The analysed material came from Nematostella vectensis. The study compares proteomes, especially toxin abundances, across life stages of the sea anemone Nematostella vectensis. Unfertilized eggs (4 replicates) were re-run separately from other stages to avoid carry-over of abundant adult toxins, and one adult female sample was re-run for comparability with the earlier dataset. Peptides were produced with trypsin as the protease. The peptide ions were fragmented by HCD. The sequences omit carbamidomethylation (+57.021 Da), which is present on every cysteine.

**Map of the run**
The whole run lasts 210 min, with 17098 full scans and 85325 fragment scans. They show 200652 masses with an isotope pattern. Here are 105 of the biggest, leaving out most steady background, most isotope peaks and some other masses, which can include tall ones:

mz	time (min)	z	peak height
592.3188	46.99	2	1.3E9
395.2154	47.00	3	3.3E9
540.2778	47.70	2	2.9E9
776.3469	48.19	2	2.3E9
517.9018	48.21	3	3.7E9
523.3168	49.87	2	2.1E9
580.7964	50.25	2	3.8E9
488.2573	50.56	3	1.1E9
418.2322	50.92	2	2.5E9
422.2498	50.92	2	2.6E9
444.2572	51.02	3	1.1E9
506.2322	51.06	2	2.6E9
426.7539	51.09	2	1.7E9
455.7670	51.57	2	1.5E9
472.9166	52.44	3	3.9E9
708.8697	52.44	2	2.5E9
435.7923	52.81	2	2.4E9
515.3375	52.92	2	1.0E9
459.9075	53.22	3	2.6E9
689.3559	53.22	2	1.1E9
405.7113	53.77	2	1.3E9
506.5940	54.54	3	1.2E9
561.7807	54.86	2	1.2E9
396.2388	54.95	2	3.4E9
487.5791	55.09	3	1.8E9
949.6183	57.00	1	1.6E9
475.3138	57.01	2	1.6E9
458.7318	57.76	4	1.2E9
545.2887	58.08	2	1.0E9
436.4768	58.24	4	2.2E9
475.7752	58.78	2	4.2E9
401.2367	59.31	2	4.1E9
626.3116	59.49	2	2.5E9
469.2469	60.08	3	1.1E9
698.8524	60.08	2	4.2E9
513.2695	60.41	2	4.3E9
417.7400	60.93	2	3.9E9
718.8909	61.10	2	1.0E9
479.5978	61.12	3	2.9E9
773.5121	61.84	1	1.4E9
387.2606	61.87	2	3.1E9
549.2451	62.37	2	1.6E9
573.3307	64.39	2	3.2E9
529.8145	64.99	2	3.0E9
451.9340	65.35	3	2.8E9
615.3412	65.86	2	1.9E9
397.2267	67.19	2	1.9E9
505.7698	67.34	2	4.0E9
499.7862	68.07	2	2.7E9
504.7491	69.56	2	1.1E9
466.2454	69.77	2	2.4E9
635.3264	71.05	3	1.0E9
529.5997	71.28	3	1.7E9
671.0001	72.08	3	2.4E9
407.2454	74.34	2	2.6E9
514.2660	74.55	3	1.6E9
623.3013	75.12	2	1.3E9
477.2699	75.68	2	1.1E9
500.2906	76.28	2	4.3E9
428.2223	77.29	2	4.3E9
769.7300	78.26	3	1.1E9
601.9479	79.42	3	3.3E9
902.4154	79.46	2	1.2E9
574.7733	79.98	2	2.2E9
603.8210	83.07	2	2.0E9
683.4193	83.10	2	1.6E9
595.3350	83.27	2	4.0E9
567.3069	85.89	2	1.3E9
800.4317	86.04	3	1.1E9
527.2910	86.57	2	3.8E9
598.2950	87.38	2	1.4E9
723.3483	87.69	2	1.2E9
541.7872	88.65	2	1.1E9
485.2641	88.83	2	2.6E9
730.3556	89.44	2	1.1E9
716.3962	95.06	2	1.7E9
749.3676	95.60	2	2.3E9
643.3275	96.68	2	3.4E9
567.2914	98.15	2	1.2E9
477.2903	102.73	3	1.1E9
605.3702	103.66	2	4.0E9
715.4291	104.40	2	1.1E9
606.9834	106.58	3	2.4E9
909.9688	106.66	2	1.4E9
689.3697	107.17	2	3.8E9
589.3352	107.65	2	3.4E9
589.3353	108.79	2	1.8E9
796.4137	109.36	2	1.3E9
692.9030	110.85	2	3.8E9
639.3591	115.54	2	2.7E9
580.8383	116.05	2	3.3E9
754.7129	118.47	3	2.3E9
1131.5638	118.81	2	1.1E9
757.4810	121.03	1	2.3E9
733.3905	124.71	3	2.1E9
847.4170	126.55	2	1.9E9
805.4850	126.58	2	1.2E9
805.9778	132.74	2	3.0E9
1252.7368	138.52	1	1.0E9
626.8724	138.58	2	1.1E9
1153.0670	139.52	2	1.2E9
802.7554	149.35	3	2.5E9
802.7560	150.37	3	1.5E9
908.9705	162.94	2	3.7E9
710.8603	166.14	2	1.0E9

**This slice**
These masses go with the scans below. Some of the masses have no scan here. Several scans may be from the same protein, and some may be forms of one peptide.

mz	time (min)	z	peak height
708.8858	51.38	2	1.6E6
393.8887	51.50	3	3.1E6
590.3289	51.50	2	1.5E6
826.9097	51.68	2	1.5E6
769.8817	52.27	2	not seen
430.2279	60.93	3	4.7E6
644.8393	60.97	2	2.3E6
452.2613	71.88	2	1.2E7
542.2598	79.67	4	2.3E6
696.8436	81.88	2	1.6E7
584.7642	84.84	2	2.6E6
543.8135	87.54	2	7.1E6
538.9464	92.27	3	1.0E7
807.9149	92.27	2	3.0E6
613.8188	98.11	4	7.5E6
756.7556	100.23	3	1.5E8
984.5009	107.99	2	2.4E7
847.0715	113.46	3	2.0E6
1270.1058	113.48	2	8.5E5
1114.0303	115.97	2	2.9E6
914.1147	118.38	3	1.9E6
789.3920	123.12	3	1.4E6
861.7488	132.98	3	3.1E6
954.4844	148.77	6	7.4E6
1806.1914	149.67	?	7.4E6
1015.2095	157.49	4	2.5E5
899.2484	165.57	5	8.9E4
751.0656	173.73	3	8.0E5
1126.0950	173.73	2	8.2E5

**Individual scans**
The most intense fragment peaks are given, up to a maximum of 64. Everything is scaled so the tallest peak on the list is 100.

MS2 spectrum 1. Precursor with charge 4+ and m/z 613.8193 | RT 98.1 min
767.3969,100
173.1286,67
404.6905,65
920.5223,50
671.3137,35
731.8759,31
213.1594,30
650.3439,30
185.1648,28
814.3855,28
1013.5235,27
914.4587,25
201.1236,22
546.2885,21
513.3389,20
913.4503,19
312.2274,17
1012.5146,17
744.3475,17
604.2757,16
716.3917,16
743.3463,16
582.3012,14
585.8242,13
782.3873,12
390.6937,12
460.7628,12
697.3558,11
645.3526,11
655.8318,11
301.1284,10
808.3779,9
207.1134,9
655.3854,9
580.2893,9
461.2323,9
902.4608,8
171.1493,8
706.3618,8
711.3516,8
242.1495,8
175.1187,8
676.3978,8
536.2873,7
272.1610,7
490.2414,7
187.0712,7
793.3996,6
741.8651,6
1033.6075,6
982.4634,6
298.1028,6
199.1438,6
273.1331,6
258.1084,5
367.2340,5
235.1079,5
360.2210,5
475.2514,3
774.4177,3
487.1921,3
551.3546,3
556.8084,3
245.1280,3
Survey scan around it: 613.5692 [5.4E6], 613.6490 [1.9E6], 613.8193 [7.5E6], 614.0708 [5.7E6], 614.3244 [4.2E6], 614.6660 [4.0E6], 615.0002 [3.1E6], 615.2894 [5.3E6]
Assignments:
551.3546	y(4)
490.2414	b(8) 2+
582.3012	b(10) 2+ +LA
655.8318	b(11) 2+ +F
706.3618	b(12) 2+ +T
697.3558	b(12)-H2O 2+
Best hit: MERPSQLHLAFTCLSEYLKK picked at isotope +1 [55%]
Protein: E1 ubiquitin-activating enzyme (NEMVEDRAFT_v1g129964, A7SSG6), if the peptide is right

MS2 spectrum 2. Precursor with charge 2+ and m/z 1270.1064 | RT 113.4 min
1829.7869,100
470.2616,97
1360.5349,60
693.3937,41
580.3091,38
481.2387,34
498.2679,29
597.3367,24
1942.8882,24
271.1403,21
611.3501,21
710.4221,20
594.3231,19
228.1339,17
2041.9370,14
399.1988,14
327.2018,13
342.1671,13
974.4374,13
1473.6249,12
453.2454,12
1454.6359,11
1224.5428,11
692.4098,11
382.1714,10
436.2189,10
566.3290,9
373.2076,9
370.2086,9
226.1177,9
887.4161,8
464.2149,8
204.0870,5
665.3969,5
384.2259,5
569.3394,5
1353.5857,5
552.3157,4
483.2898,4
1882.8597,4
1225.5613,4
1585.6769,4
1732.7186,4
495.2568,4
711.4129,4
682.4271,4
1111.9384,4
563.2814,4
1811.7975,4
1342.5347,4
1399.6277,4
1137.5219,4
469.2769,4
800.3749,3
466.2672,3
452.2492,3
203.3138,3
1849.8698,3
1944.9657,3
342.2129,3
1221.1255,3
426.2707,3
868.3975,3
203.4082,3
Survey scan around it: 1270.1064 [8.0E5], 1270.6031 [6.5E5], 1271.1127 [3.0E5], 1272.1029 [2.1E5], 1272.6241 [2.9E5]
Assignments:
373.2076	y(3) +PEK
470.2616	y(4) +P
800.3749	y(7) +SQD
887.4161	y(8) +S
974.4374	y(9) +S
1137.5219	y(10) +Y
1224.5428	y(11) +S
1353.5857	y(12) +E
1454.6359	y(13) +T
1585.6769	y(14) +M
1732.7186	y(15) +F
1829.7869	y(16) +P
1942.8882	y(17) +L
2041.9370	y(18) +V
271.1403	b(3) +GNV
399.1988	b(4) +Q
498.2679	b(5) +V
597.3367	b(6) +V
710.4221	b(7) +L
452.2492	y(4)-H2O
1811.7975	y(16)-H2O
382.1714	b(4)-NH3
481.2387	b(5)-NH3
580.3091	b(6)-NH3
692.4098	b(7)-H2O
693.3937	b(7)-NH3
569.3394	a(6)
682.4271	a(7)
228.1339	int VQ
327.2018	int VQV
426.2707	int VQVV
Best hit: GNVQVVLPFMTESYSSSQDPPEK [98%]
Protein: E1 ubiquitin-activating enzyme (NEMVEDRAFT_v1g129964, A7SSG6)

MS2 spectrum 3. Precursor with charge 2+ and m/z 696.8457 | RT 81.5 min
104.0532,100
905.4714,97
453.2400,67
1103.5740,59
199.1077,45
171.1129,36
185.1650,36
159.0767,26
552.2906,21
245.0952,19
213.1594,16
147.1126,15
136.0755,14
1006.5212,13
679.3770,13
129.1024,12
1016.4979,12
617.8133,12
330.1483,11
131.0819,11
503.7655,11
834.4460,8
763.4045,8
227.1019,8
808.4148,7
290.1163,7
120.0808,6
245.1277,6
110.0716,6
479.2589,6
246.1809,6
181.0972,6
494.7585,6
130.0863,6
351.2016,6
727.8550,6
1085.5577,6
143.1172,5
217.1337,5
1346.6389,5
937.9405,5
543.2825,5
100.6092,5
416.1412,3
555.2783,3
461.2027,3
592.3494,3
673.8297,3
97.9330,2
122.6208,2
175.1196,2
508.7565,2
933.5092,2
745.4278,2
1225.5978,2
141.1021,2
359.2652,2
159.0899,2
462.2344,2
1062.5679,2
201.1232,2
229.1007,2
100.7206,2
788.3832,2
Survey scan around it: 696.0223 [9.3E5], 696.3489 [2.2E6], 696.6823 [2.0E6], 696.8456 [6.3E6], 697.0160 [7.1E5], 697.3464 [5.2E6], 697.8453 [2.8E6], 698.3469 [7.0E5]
Assignments:
147.1126	y(1) +K
351.2016	y(3) +GF
479.2589	y(4) +Q
592.3494	y(5) +L
679.3770	y(6) +S
808.4148	y(7) +E
905.4714	y(8) +P
453.2400	y(8) 2+
1006.5212	y(9) +T
503.7655	y(9) 2+
1103.5740	y(10) +P
552.2906	y(10) 2+
617.8133	y(11) 2+ +M
159.0767	b(2) +SA
290.1163	b(3) +M
129.1024	y(1)-H2O
130.0863	y(1)-NH3
462.2344	y(4)-NH3
494.7585	y(9)-H2O 2+
1085.5577	y(10)-H2O
543.2825	y(10)-H2O 2+
131.0819	a(2)
171.1129	int PT-CO
181.0972	int PT-H2O
199.1077	int PT
201.1232	int SL
227.1019	int PE
229.1007	int MP
330.1483	int MPT
555.2783	int PESLQ
104.0532	immonium M
120.0808	immonium F
Best hit: SAMPTPESLQGFK [99%]
Protein: E1 ubiquitin-activating enzyme (NEMVEDRAFT_v1g129964, A7SSG6)

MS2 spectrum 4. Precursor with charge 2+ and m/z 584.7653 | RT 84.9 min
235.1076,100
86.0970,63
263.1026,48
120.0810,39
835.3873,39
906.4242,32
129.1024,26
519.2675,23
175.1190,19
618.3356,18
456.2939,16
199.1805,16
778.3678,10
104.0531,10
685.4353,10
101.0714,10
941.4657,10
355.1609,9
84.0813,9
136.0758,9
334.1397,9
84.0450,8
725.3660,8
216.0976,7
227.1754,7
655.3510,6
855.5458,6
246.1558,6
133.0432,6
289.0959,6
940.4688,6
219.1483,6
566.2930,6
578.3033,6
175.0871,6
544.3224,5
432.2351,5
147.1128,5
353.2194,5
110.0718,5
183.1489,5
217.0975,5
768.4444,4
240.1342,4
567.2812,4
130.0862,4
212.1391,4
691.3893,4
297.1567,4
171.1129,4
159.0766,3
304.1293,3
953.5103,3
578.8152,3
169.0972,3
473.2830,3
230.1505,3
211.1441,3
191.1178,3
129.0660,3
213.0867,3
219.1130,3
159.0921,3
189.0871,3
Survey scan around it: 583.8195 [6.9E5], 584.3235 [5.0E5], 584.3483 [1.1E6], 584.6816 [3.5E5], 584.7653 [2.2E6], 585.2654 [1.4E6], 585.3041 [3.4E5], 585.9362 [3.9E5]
Assignments:
175.1190	y(1) +R
246.1558	y(2) +A
432.2351	y(3) +W
519.2675	y(4) +S
618.3356	y(5) +V
778.3678	y(6) +C
835.3873	y(7) +G
906.4242	y(8) +A
263.1026	b(2) +DF
334.1397	b(3) +A
235.1076	a(2)
101.0714	int AG-CO
129.0660	int AG
191.1178	int FA-CO
219.1130	int FA
289.0959	int AGC
120.0810	immonium F
133.0432	immonium C(cam)
159.0921	immonium W
Best hit: DFAGCVSWAR [99%]
Protein: E1 ubiquitin-activating enzyme (NEMVEDRAFT_v1g129964, A7SSG6)

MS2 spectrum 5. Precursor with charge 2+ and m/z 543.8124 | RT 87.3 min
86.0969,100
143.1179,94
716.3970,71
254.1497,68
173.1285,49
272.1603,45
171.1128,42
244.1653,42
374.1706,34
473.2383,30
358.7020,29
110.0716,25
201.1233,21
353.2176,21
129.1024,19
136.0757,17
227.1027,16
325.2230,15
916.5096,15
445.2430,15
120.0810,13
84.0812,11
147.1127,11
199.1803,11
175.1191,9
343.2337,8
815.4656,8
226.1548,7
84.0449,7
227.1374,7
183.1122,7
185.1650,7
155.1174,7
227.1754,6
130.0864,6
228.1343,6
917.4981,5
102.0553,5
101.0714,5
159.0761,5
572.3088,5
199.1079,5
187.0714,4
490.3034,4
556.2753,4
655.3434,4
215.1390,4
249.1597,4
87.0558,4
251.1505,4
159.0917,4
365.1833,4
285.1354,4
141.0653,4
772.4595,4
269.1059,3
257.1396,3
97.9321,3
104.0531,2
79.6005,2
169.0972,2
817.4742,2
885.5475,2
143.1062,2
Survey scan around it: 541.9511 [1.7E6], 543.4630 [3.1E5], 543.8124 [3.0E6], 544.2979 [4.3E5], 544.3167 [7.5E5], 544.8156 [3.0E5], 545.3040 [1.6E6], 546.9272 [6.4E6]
Assignments:
147.1127	y(1) +K
244.1653	y(2) +P
343.2337	y(3) +V
490.3034	y(4) +F
716.3970	y(6) +PE
358.7020	y(6) 2+
815.4656	y(7) +V
916.5096	y(8) +T
171.1128	b(2) +GI
272.1603	b(3) +T
129.1024	y(1)-H2O
130.0864	y(1)-NH3
226.1548	y(2)-H2O
227.1374	y(2)-NH3
325.2230	y(3)-H2O
254.1497	b(3)-H2O
353.2176	b(4)-H2O
143.1179	a(2)
173.1285	int TV-CO
183.1122	int TV-H2O
199.1079	int PE-CO
201.1233	int TV
215.1390	int IT
227.1027	int PE
374.1706	int PEF
473.2383	int VPEF
84.0449	immonium E-H2O
84.0812	immonium K-NH3
86.0969	immonium L/I
102.0553	immonium E
120.0810	immonium F
Best hit: GITVPEFVPK [99%]
Protein: E1 ubiquitin-activating enzyme (NEMVEDRAFT_v1g129964, A7SSG6)

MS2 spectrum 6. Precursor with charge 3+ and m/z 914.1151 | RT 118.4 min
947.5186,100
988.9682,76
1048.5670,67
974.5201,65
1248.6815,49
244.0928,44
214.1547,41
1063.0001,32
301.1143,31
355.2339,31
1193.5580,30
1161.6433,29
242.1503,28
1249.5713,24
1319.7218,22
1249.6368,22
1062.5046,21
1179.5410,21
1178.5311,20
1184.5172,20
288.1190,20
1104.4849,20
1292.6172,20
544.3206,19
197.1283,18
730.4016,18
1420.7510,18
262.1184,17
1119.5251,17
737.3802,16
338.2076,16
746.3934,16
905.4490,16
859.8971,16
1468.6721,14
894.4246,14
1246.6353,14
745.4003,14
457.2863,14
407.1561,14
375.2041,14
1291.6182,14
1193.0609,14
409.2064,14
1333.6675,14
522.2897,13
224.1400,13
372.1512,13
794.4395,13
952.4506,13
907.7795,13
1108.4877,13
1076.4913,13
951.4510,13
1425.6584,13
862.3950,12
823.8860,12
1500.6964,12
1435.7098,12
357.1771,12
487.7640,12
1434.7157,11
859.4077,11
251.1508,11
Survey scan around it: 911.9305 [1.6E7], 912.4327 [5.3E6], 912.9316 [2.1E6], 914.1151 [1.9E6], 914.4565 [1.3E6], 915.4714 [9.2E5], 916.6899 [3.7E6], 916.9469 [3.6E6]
Assignments:
457.2863	y(4)
544.3206	y(5) +S
730.4016	y(6) +W
974.5201	y(8) +PF
487.7640	y(8) 2+
1246.6353	y(11) +SGQ
1333.6675	y(12) +S
1434.7157	y(13) +T
988.9682	y(18) 2+
1062.5046	y(19) 2+ +F
1119.5251	y(20) 2+ +N
1193.0609	y(21) 2+ +F
242.1503	b(2) +QL
355.2339	b(3) +L
224.1400	b(2)-H2O
338.2076	b(3)-NH3
745.4003	b(6)-H2O
746.3934	b(6)-NH3
214.1547	a(2)
907.7795	p-H2O 3+
375.2041	int LFN
1063.0001	y(19) 2+ isotope
1193.5580	y(21) 2+ isotope
1435.7098	y(13) isotope
Best hit: QLLFNFPADQMTSSGQPFWSGPKR picked at isotope +1 [99%]
Protein: E1 ubiquitin-activating enzyme (NEMVEDRAFT_v1g129964, A7SSG6)

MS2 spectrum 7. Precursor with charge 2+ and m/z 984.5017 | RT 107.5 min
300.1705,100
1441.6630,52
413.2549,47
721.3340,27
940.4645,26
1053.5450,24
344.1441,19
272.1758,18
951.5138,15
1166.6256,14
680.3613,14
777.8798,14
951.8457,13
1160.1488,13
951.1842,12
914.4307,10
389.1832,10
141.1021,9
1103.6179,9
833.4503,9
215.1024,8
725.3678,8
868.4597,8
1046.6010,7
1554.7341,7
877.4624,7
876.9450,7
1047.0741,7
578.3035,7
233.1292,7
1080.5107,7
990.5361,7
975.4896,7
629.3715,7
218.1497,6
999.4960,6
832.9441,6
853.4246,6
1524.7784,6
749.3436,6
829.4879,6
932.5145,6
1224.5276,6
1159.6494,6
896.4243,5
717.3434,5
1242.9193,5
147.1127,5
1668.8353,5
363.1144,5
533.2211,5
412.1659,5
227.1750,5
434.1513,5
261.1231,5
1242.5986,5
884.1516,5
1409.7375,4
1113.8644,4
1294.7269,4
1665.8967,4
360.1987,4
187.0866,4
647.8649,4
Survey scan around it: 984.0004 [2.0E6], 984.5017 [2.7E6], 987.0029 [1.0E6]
Assignments:
360.1987	y(3) +NAR
578.3035	y(5) +AF
725.3678	y(6) +F
853.4246	y(7) +Q
940.4645	y(8) +S
1053.5450	y(9) +L
1166.6256	y(10) +L
1294.7269	y(11) +K
647.8649	y(11) 2+
1409.7375	y(12) +D
1524.7784	y(13) +D
876.9450	y(15) 2+ +EV
215.1024	b(2) +VD
344.1441	b(3) +E
914.4307	b(8)
1242.5986	b(11) +LSQ
896.4243	b(8)-H2O
975.4896	p-NH3 2+
Best hit: VDEVDDKLLSQFAFNAR picked at isotope +1 [99%]
Protein: E1 ubiquitin-activating enzyme (NEMVEDRAFT_v1g129964, A7SSG6)

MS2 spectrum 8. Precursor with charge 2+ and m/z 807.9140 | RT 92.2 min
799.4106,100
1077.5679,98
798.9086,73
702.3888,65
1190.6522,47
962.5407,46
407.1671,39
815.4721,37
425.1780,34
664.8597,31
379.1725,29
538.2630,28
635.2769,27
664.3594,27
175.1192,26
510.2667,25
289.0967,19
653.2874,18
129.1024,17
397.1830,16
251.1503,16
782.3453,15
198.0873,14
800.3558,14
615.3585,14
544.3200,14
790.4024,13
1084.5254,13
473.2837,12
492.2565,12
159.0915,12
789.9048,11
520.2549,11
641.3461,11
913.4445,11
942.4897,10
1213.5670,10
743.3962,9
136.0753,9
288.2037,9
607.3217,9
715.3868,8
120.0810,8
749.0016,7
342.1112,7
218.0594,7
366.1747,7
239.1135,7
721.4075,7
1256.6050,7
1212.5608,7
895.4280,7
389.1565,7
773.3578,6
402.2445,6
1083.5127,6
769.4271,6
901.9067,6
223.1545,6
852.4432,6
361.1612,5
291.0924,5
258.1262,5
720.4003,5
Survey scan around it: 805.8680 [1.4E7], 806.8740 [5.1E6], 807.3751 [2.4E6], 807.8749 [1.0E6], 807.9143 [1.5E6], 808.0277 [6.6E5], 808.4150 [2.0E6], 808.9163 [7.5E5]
Assignments:
175.1192	y(1) +R
288.2037	y(2) +L
402.2445	y(3) +N
473.2837	y(4) +A
544.3200	y(5) +A
615.3585	y(6) +A
702.3888	y(7) +S
815.4721	y(8) +I
962.5407	y(9) +F
1077.5679	y(10) +D
1190.6522	y(11) +L
664.3594	y(12) 2+ +H
743.3962	y(14) 2+ +GT
425.1780	b(4)
538.2630	b(5) +L
653.2874	b(6) +D
800.3558	b(7) +F
913.4445	b(8) +I
407.1671	b(4)-H2O
520.2549	b(5)-H2O
635.2769	b(6)-H2O
782.3453	b(7)-H2O
895.4280	b(8)-H2O
397.1830	a(4)
510.2667	a(5)
798.9086	p-H2O 2+
799.4106	p-NH3 2+
223.1545	int HL-CO
239.1135	int TH
251.1503	int HL
366.1747	int HLD
120.0810	immonium F
664.8597	y(12) 2+ isotope
Best hit: EGTHLDFISAAANLR [99%]
Protein: E1 ubiquitin-activating enzyme (NEMVEDRAFT_v1g129964, A7SSG6)

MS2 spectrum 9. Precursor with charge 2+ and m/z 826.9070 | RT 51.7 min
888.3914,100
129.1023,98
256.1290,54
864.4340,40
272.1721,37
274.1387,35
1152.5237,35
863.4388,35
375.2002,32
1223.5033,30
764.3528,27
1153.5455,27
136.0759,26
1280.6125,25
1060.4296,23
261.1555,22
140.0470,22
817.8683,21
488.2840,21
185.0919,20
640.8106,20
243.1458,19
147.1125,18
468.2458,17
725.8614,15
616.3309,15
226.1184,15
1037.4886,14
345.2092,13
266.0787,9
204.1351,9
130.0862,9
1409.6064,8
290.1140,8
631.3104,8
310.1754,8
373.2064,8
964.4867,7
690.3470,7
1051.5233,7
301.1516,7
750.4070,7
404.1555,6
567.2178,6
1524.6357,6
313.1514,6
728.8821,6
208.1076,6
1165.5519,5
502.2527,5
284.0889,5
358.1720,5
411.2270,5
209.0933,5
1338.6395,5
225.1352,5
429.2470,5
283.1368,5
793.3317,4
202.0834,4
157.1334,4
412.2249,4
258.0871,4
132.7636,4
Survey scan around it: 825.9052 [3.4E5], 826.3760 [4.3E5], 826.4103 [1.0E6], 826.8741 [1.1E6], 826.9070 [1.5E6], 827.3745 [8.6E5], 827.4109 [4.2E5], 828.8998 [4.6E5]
Assignments:
147.1125	y(1) +K
204.1351	y(2) +G
261.1555	y(3) +G
375.2002	y(4) +N
488.2840	y(5) +I
750.4070	y(7) +YV
1037.4886	y(10) +GDD
1152.5237	y(11) +D
1280.6125	y(12) +K
640.8106	y(12) 2+
690.3470	y(13) 2+ +V
725.8614	y(14) 2+ +A
274.1387	b(3) +TTA
373.2064	b(4) +V
616.3309	b(6) +KD
1165.5519	b(11)
129.1023	y(1)-H2O
130.0862	y(1)-NH3
243.1458	y(3)-H2O
358.1720	y(4)-NH3
185.0919	b(2)-H2O
256.1290	b(3)-H2O
631.3104	b(12)-NH3 2+
301.1516	int KDG
136.0759	immonium Y
Best hit: TTAVKDGDDYVINGGK [99%]
Protein: Acyl-CoA dehydrogenase 6 (NEMVEDRAFT_v1g247336, A7STN4)

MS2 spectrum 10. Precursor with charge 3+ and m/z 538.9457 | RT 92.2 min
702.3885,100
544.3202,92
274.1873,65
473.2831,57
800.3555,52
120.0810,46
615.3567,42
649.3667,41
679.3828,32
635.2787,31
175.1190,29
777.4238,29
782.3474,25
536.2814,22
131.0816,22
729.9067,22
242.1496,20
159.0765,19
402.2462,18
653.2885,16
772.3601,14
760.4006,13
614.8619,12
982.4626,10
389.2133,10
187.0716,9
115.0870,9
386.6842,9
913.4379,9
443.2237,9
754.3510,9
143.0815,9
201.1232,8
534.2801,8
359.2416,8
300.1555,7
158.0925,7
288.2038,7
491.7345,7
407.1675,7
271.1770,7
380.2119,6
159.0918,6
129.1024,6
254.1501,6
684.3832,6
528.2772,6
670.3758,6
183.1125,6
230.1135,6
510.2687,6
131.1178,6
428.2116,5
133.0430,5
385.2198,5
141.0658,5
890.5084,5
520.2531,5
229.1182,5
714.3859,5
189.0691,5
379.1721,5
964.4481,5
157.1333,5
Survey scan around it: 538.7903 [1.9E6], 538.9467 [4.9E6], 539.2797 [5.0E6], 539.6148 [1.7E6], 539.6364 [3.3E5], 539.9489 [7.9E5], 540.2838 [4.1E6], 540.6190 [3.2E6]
The same neutral mass as scan 8, in a different charge state and at about the same time. The peaks in common include scan 8's b(8), y(1), y(2), y(3), y(4), y(5), y(6) and y(7).
Assignments:
175.1190	y(1) +R
288.2038	y(2) +L
402.2462	y(3) +N
473.2831	y(4) +A
544.3202	y(5) +A
615.3567	y(6) +A
702.3885	y(7) +S
187.0716	b(2) +EG
653.2885	b(6)
800.3555	b(7) +F
913.4379	b(8) +I
158.0925	y(1)-NH3
271.1770	y(2)-NH3
385.2198	y(3)-NH3
684.3832	y(7)-H2O
407.1675	b(4)-H2O
520.2531	b(5)-H2O
635.2787	b(6)-H2O
782.3474	b(7)-H2O
982.4626	b(9)-H2O
491.7345	b(9)-H2O 2+
159.0765	a(2)
772.3601	a(7)
115.0870	int AA-CO
143.0815	int AA
183.1125	int IS-H2O
201.1232	int IS
229.1182	int LD
230.1135	int SAA
120.0810	immonium F
Best hit: EGTHLDFISAAANLR [99%]
Protein: E1 ubiquitin-activating enzyme (NEMVEDRAFT_v1g129964, A7SSG6)

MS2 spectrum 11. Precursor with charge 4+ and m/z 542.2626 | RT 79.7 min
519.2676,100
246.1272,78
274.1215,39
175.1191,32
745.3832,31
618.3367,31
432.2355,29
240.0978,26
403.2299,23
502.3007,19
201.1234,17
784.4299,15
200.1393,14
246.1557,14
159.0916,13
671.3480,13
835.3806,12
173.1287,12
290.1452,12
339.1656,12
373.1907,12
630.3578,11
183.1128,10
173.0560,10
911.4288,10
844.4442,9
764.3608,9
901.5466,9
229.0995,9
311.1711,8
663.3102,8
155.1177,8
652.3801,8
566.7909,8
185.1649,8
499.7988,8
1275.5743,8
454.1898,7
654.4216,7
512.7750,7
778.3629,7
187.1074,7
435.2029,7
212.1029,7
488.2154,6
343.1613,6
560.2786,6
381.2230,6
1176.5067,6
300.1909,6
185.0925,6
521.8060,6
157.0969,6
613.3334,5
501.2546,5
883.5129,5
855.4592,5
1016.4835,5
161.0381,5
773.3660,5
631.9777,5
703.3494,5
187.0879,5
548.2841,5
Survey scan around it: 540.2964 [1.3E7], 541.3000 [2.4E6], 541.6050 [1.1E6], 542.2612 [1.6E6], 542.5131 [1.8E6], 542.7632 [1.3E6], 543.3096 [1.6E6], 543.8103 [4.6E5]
Compared with scan 4, the neutral mass is about 997.51 Da heavier. Recurring here: that scan's y(1), y(2), y(3), y(4), y(5), y(6) and y(7).
Assignments:
175.1191	y(1) +R
246.1557	y(2) +A
432.2355	y(3) +W
519.2676	y(4) +S
618.3367	y(5) +V
778.3629	y(6) +C
835.3806	y(7) +G
560.2786	y(14) 3+
274.1215	b(2) +CL
373.1907	b(3) +V
488.2154	b(4) +D
773.3660	b(6) +ER
501.2546	y(4)-H2O
246.1272	a(2)
187.1074	int VS
159.0916	immonium W
Best hit: CLVDERPKDFAGCVSWAR [99%]
Protein: E1 ubiquitin-activating enzyme (NEMVEDRAFT_v1g129964, A7SSG6)

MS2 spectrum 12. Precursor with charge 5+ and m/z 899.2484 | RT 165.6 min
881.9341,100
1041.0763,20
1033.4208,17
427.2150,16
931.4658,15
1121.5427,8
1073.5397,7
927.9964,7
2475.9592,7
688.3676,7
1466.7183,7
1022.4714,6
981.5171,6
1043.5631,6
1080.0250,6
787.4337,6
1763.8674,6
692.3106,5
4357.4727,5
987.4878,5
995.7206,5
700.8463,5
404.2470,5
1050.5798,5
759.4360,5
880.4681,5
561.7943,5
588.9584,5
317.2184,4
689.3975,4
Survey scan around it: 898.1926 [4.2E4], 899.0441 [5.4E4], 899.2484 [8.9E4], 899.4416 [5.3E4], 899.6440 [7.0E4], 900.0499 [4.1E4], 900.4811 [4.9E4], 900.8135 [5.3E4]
Assignments: no ion series assigned
Best hit: unidentified

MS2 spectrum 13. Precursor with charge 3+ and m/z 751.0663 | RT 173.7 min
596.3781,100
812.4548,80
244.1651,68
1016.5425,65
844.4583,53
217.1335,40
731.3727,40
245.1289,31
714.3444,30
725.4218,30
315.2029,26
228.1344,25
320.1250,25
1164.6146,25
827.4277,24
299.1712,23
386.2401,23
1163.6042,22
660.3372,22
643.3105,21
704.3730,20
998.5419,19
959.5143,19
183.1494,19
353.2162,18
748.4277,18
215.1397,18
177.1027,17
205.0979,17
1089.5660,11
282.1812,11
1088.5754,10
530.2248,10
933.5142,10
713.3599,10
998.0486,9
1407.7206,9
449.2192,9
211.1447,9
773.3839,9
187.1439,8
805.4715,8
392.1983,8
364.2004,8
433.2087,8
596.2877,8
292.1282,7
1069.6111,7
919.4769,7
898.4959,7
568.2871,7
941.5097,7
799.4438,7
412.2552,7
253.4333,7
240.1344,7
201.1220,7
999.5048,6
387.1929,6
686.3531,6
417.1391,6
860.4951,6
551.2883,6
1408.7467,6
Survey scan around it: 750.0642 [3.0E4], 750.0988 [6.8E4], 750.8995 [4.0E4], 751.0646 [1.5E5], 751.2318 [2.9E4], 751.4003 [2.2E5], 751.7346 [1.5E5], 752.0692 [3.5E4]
Assignments:
244.1651	y(2) +PK
315.2029	y(3) +A
386.2401	y(4) +A
596.3781	y(6) +PI
725.4218	y(7) +E
812.4548	y(8) +S
959.5143	y(9) +F
1016.5425	y(10) +G
1163.6042	y(11) +F
1407.7206	y(13) +PF
704.3730	y(13) 2+
320.1250	b(3) +N(deam)GF
433.2087	b(4) +I
660.3372	b(6) +NL
731.3727	b(7) +A
844.4583	b(8) +L
941.5097	b(9) +P
1088.5754	b(10) +F
998.5419	y(10)-H2O
999.5048	y(10)-NH3
530.2248	b(5)-NH3
643.3105	b(6)-NH3
713.3599	b(7)-H2O
714.3444	b(7)-NH3
827.4277	b(8)-NH3
292.1282	a(3)
177.1027	int GF-CO
183.1494	int LP-CO
205.0979	int GF
211.1447	int LP
217.1335	int PF-CO
228.1344	int IN
240.1344	int AAP
245.1289	int PF
282.1812	int ALP
299.1712	int NLA
353.2162	int PIAA
392.1983	int PFF
412.2552	int INLA
449.2192	int PFFG
596.2877	int PFFGF
1164.6146	y(11) isotope
Best hit: N(deam)GFINLALPFFGFSEPIAAPK [90%]
Protein: E1 ubiquitin-activating enzyme (NEMVEDRAFT_v1g129964, A7SSG6)

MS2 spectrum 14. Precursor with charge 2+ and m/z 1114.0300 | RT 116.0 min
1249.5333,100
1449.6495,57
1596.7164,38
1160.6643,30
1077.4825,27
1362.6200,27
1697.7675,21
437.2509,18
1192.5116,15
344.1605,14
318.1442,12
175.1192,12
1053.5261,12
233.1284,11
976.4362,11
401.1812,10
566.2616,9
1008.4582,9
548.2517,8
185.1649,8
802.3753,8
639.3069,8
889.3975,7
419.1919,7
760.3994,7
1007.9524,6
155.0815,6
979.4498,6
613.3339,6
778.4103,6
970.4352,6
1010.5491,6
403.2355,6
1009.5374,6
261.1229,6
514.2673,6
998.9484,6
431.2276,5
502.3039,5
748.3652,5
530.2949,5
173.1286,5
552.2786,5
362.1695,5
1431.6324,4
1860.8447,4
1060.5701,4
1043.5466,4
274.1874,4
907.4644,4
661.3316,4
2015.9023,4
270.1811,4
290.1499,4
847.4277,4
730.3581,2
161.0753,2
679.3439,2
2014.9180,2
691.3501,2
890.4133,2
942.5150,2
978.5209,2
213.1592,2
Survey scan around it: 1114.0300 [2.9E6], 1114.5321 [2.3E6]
Assignments:
175.1192	y(1) +R
274.1874	y(2) +V
437.2509	y(3) +Y
552.2786	y(4) +D
639.3069	y(5) +S
802.3753	y(6) +Y
889.3975	y(7) +S
976.4362	y(8) +S
1077.4825	y(9) +T
1192.5116	y(10) +D
1249.5333	y(11) +G
1362.6200	y(12) +I
1449.6495	y(13) +S
1596.7164	y(14) +F
1697.7675	y(15) +T
1860.8447	y(16) +Y
979.4498	y(17) 2+ +P
2014.9180	y(18) +G
1007.9524	y(18) 2+
213.1592	b(2) +VL
270.1811	b(3) +G
530.2949	b(5) +PY
778.4103	b(7) +TF
978.5209	b(9) +SI
1431.6324	y(13)-H2O
970.4352	y(17)-H2O 2+
998.9484	y(18)-H2O 2+
613.3339	b(6)-H2O
760.3994	b(7)-H2O
847.4277	b(8)-H2O
185.1649	a(2)
502.3039	a(5)
155.0815	int GP
233.1284	int PY-CO
261.1229	int PY
318.1442	int GPY
344.1605	int PYT-H2O
362.1695	int PYT
419.1919	int GPYT
431.2276	int LGPY
1008.4582	y(18) 2+ isotope
Best hit: VLGPYTFSIGDTSSYSDYVR [99%]
Protein: E1 ubiquitin-activating enzyme (NEMVEDRAFT_v1g129964, A7SSG6)

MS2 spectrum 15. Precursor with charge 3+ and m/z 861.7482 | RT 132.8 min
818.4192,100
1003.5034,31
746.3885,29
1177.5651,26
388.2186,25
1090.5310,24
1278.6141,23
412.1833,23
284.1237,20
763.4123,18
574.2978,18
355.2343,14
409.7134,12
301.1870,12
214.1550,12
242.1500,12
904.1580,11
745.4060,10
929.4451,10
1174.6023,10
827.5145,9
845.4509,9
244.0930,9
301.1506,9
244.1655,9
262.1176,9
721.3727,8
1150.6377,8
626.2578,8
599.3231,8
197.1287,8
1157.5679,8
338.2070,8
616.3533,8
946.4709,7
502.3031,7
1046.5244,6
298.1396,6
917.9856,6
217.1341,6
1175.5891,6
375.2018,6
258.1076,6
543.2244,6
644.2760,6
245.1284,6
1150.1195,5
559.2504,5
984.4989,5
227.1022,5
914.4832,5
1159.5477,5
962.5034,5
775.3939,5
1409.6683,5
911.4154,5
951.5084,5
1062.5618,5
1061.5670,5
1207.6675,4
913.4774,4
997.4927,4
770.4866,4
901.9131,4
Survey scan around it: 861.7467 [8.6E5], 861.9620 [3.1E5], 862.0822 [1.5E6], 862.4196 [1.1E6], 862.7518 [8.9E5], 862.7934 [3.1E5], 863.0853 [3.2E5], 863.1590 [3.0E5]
Assignments:
244.1655	y(2) +PK
301.1870	y(3) +G
388.2186	y(4) +S
574.2978	y(5) +W
721.3727	y(6) +F
818.4192	y(7) +P
409.7134	y(7) 2+
946.4709	y(8) +Q
1003.5034	y(9) +G
1090.5310	y(10) +S
1177.5651	y(11) +S
1278.6141	y(12) +T
242.1500	b(2) +QL
355.2343	b(3) +L
502.3031	b(4) +F
763.4123	b(6) +NF
1046.5244	b(9) +PAD
929.4451	y(8)-NH3
1159.5477	y(11)-H2O
901.9131	y(17)-H2O 2+
338.2070	b(3)-NH3
599.3231	b(5)-NH3
745.4060	b(6)-H2O
746.3885	b(6)-NH3
914.4832	b(8)-NH3
1157.5679	b(10)-NH3
214.1550	a(2)
217.1341	int FP-CO
244.0930	int DQ
245.1284	int FP
262.1176	int FN
284.1237	int PAD
375.2018	int LFN
412.1833	int PADQ
543.2244	int PADQM
Best hit: QLLFNFPADQMTSSGQPFWSGPK [99%]
Protein: E1 ubiquitin-activating enzyme (NEMVEDRAFT_v1g129964, A7SSG6)

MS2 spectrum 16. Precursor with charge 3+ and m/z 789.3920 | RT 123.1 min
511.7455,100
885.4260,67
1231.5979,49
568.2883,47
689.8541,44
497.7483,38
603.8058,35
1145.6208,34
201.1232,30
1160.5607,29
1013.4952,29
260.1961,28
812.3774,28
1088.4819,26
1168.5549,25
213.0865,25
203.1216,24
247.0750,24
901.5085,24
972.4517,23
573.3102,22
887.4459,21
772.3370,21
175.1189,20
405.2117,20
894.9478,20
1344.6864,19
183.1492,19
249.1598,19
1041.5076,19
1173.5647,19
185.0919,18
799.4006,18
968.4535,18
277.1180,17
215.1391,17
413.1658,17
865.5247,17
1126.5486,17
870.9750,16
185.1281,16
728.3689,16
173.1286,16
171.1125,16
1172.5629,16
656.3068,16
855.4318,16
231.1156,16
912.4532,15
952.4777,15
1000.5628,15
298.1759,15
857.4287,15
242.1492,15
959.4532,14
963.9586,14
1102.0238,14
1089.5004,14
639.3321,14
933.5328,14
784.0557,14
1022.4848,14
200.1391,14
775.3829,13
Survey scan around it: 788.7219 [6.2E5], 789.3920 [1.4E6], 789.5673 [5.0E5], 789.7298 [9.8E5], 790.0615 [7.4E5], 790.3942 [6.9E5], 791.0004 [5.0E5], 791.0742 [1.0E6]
Assignments:
260.1961	y(2) +LK
639.3321	y(5) +SEY
912.4532	y(7) +CL
1013.4952	y(8) +T
1160.5607	y(9) +F
1231.5979	y(10) +A
1344.6864	y(11) +L
772.3370	b(6)
885.4260	b(7) +L
1022.4848	b(8) +H
511.7455	b(8) 2+
568.2883	b(9) 2+ +L
603.8058	b(10) 2+ +A
972.4517	b(16) 2+
963.9586	b(16)-NH3 2+
1102.0238	b(18)-NH3 2+
857.4287	a(7)
Best hit: (carb)-MERPSQLHLAFTCLSEYLK [45%]
Protein: E1 ubiquitin-activating enzyme (NEMVEDRAFT_v1g129964, A7SSG6), if the peptide is right

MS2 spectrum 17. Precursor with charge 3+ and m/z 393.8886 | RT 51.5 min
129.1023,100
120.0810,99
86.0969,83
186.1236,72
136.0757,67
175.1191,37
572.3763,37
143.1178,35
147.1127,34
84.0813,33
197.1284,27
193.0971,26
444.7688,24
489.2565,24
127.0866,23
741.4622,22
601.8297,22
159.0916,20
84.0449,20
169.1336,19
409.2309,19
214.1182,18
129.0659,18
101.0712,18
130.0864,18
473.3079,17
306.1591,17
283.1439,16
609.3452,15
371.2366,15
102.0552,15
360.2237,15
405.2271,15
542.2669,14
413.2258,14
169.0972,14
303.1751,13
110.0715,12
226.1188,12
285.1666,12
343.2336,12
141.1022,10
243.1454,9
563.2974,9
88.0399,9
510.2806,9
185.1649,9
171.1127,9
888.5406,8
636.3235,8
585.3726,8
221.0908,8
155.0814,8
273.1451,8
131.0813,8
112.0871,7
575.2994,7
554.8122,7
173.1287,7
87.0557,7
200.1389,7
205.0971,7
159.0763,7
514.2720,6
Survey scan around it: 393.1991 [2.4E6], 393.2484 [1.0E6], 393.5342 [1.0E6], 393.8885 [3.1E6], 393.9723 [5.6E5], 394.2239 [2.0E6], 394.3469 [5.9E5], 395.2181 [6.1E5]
Assignments:
147.1127	y(1) +K
343.2336	y(3) +PV
585.3726	y(5) +NK
741.4622	y(7) +GV
371.2366	y(7) 2+
444.7688	y(8) 2+ +F
554.8122	y(10) 2+ +GY
129.0659	b(2) +AG
129.1023	y(1)-H2O
130.0864	y(1)-NH3
101.0712	a(2)
84.0813	immonium K-NH3
87.0557	immonium N
120.0810	immonium F
136.0757	immonium Y
Best hit: AGYFGVNKPVK [99%]
Protein: Acyl-CoA dehydrogenase 6 (NEMVEDRAFT_v1g247336, A7STN4)

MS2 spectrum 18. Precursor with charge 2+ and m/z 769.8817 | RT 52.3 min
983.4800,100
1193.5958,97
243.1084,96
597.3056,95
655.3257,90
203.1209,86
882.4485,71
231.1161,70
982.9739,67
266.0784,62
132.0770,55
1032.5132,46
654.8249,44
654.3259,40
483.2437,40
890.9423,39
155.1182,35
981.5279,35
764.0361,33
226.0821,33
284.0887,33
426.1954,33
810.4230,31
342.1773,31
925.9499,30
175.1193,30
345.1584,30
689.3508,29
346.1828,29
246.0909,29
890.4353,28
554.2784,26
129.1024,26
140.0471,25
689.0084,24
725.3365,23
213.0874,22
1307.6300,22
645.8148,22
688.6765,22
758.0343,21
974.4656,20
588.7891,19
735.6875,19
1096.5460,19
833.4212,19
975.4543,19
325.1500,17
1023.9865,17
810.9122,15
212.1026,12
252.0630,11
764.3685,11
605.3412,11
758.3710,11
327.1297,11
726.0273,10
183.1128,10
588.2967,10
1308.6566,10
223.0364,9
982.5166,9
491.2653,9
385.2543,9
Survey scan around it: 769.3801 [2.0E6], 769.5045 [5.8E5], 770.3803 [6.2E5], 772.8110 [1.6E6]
Assignments:
175.1193	y(1) +R
346.1828	y(3) +GN
483.2437	y(4) +H
554.2784	y(5) +A
655.3257	y(6) +T
882.4485	y(8) +NI
981.5279	y(9) +V
491.2653	y(9) 2+
1096.5460	y(10) +D
1193.5958	y(11) +P
597.3056	y(11) 2+
1307.6300	y(12) +N
654.3259	y(12) 2+
231.1161	b(2) +VM
345.1584	b(3) +N
588.2967	y(11)-H2O 2+
588.7891	y(11)-NH3 2+
645.8148	y(12)-NH3 2+
203.1209	a(2)
327.1297	int NPD
426.1954	int NPDV
654.8249	y(12) 2+ isotope
Best hit: VMNPDVNITAHGNR picked at isotope +1 [99%]
Protein: E1 ubiquitin-activating enzyme (NEMVEDRAFT_v1g129964, A7SSG6)

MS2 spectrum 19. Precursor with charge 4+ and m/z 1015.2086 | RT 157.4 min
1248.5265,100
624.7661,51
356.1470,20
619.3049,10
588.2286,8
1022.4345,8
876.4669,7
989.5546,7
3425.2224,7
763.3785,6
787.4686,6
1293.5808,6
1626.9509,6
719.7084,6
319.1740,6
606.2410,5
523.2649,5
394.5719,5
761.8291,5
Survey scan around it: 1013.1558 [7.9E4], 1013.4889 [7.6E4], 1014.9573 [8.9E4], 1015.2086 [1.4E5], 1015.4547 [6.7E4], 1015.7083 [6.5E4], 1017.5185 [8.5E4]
Assignments:
319.1740	y(3) +GSR
619.3049	y(6) +QAT
1022.4345	y(9) +DQC
1248.5265	y(11) +PE
624.7661	y(11) 2+
763.3785	b(6)
876.4669	b(7) +L
989.5546	b(8) +L
356.1470	int PEE
606.2410	int PEESY
Best hit: FNPIYQLLYFDCLECLPEESYIPEDQCQATGSR picked at isotope +2 [60%]
Protein: E1 ubiquitin-activating enzyme (NEMVEDRAFT_v1g129964, A7SSG6), if the peptide is right

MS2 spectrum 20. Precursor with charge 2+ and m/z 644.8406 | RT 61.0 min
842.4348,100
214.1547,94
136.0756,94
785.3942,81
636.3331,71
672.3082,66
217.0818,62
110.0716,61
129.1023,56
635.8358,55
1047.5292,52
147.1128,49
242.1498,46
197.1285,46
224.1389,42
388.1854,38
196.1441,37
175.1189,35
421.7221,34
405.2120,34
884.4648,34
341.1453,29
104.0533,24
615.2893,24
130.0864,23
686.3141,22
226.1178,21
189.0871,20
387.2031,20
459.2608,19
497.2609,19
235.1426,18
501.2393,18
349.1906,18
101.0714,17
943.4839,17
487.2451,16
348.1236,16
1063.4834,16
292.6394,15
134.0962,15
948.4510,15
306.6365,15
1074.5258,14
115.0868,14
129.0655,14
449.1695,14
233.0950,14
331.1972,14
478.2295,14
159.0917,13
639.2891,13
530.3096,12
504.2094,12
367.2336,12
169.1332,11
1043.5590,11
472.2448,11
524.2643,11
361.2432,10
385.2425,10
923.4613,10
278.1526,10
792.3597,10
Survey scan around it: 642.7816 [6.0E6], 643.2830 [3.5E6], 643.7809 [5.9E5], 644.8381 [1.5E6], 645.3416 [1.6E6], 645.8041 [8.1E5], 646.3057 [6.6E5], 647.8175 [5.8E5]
Assignments:
147.1128	y(1) +K
278.1526	y(2) +M
349.1906	y(3) +A
478.2295	y(4) +E
615.2893	y(5) +H
672.3082	y(6) +G
785.3942	y(7) +L
884.4648	y(8) +V
1047.5292	y(9) +Y
524.2643	y(9) 2+
242.1498	b(2) +QL
405.2120	b(3) +Y
129.1023	y(1)-H2O
130.0864	y(1)-NH3
224.1389	b(2)-H2O
387.2031	b(3)-H2O
388.1854	b(3)-NH3
923.4613	b(8)-NH3
497.2609	b(9)-H2O 2+
101.0714	a(1)
214.1547	a(2)
635.8358	p-H2O 2+
636.3331	p-NH3 2+
104.0533	immonium M
110.0716	immonium H
136.0756	immonium Y
Best hit: QLYVLGHEAMK [99%]
Protein: E1 ubiquitin-activating enzyme (NEMVEDRAFT_v1g129964, A7SSG6)
Further peaks fit a co-eluting peptide: SEMTPEELAQR (2+, m/z 645.80): y(1) 175.1189, b(2) 217.0818, b(3) 348.1236, b(4) 449.1695, y(7) 842.4348, y(8) 943.4839, y(9) 1074.5258

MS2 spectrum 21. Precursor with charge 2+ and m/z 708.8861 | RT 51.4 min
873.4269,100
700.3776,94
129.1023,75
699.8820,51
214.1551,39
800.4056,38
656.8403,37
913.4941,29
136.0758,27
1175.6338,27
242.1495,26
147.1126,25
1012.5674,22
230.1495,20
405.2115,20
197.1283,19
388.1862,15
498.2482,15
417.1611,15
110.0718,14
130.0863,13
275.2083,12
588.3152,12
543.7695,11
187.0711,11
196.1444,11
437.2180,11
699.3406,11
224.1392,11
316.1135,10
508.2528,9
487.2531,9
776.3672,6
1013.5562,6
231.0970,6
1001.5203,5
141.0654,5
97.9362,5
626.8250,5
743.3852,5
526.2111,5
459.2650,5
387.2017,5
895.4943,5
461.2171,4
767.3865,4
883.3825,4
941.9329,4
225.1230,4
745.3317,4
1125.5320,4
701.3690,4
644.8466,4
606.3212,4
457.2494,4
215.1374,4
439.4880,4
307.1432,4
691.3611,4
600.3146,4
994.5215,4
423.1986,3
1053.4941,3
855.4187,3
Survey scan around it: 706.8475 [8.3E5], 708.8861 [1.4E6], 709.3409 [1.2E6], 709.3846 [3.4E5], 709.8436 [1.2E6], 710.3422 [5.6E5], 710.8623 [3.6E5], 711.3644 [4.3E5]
Against scan 20, this peptide measures about 128.09 Da heavier. The peaks in common include scan 20's b(2), b(3) and y(1). Shifted by that mass: that scan's y(4) to 606.3212 (y(5) here), y(5) to 743.3852 (y(6) here), y(6) to 800.4056 (y(7) here), y(7) to 913.4941 (y(8) here), y(8) to 1012.5674 (y(9) here).
Assignments:
147.1126	y(1) +K
275.2083	y(2) +K
606.3212	y(5) +EAM
743.3852	y(6) +H
800.4056	y(7) +G
913.4941	y(8) +L
457.2494	y(8) 2+
1012.5674	y(9) +V
1175.6338	y(10) +Y
588.3152	y(10) 2+
644.8466	y(11) 2+ +L
242.1495	b(2) +QL
405.2115	b(3) +Y
129.1023	y(1)-H2O
130.0863	y(1)-NH3
895.4943	y(8)-H2O
224.1392	b(2)-H2O
225.1230	b(2)-NH3
387.2017	b(3)-H2O
388.1862	b(3)-NH3
487.2531	b(4)-NH3
1125.5320	b(10)-NH3
626.8250	b(11)-H2O 2+
214.1551	a(2)
699.8820	p-H2O 2+
700.3776	p-NH3 2+
110.0718	immonium H
136.0758	immonium Y
Best hit: QLYVLGHEAMKK [99%]
Protein: E1 ubiquitin-activating enzyme (NEMVEDRAFT_v1g129964, A7SSG6)

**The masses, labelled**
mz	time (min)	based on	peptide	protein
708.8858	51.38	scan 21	QLYVLGHEAMKK	E1 ubiquitin-activating enzyme (A7SSG6)
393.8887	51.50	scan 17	AGYFGVNKPVK	Acyl-CoA dehydrogenase 6 (A7STN4)
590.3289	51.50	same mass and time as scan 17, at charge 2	AGYFGVNKPVK	Acyl-CoA dehydrogenase 6 (A7STN4)
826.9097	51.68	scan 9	TTAVKDGDDYVINGGK	Acyl-CoA dehydrogenase 6 (A7STN4)
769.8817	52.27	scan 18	VMNPDVNITAHGNR picked at isotope +1	E1 ubiquitin-activating enzyme (A7SSG6)
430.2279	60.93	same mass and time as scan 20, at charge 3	QLYVLGHEAMK	E1 ubiquitin-activating enzyme (A7SSG6)
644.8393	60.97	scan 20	QLYVLGHEAMK	E1 ubiquitin-activating enzyme (A7SSG6)
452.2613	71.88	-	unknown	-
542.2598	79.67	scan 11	CLVDERPKDFAGCVSWAR	E1 ubiquitin-activating enzyme (A7SSG6)
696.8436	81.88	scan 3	SAMPTPESLQGFK	E1 ubiquitin-activating enzyme (A7SSG6)
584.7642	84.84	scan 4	DFAGCVSWAR	E1 ubiquitin-activating enzyme (A7SSG6)
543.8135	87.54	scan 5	GITVPEFVPK	E1 ubiquitin-activating enzyme (A7SSG6)
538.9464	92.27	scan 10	EGTHLDFISAAANLR	E1 ubiquitin-activating enzyme (A7SSG6)
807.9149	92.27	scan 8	EGTHLDFISAAANLR	E1 ubiquitin-activating enzyme (A7SSG6)
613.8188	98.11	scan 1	MERPSQLHLAFTCLSEYLKK picked at isotope +1 (uncertain)	E1 ubiquitin-activating enzyme (A7SSG6), if the peptide is right
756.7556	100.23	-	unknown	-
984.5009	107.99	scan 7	VDEVDDKLLSQFAFNAR picked at isotope +1	E1 ubiquitin-activating enzyme (A7SSG6)
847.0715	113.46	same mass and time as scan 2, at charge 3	GNVQVVLPFMTESYSSSQDPPEK	E1 ubiquitin-activating enzyme (A7SSG6)
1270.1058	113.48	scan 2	GNVQVVLPFMTESYSSSQDPPEK	E1 ubiquitin-activating enzyme (A7SSG6)
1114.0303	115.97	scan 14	VLGPYTFSIGDTSSYSDYVR	E1 ubiquitin-activating enzyme (A7SSG6)
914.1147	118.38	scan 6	QLLFNFPADQMTSSGQPFWSGPKR picked at isotope +1	E1 ubiquitin-activating enzyme (A7SSG6)
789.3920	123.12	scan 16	(carb)-MERPSQLHLAFTCLSEYLK (only a guess)	E1 ubiquitin-activating enzyme (A7SSG6), if the peptide is right
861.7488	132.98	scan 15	QLLFNFPADQMTSSGQPFWSGPK	E1 ubiquitin-activating enzyme (A7SSG6)
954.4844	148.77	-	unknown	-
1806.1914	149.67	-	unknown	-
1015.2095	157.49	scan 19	FNPIYQLLYFDCLECLPEESYIPEDQCQATGSR picked at isotope +2 (uncertain)	E1 ubiquitin-activating enzyme (A7SSG6), if the peptide is right
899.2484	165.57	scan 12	unknown	-
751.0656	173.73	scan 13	N(deam)GFINLALPFFGFSEPIAAPK	E1 ubiquitin-activating enzyme (A7SSG6)
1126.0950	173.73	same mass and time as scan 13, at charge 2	N(deam)GFINLALPFFGFSEPIAAPK	E1 ubiquitin-activating enzyme (A7SSG6)

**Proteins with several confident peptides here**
- Scans 2, 3, 4, 5, 6, 7, 8, 10, 11, 13, 14, 15, 18, 20 and 21: 14 peptides of E1 ubiquitin-activating enzyme (NEMVEDRAFT_v1g129964, A7SSG6). These scans cover residues 11-22, 222-241, 326-342, 488-501, 555-577, 644-661, 674-697, 708-722, 743-752, 780-792 and 873-893 of its 1007 residues. Scans 1, 16 and 19 may belong here too.
- Scans 9 and 17: 2 peptides of Acyl-CoA dehydrogenase 6 (NEMVEDRAFT_v1g247336, A7STN4). These scans cover residues 91-101 and 183-198 of its 431 residues.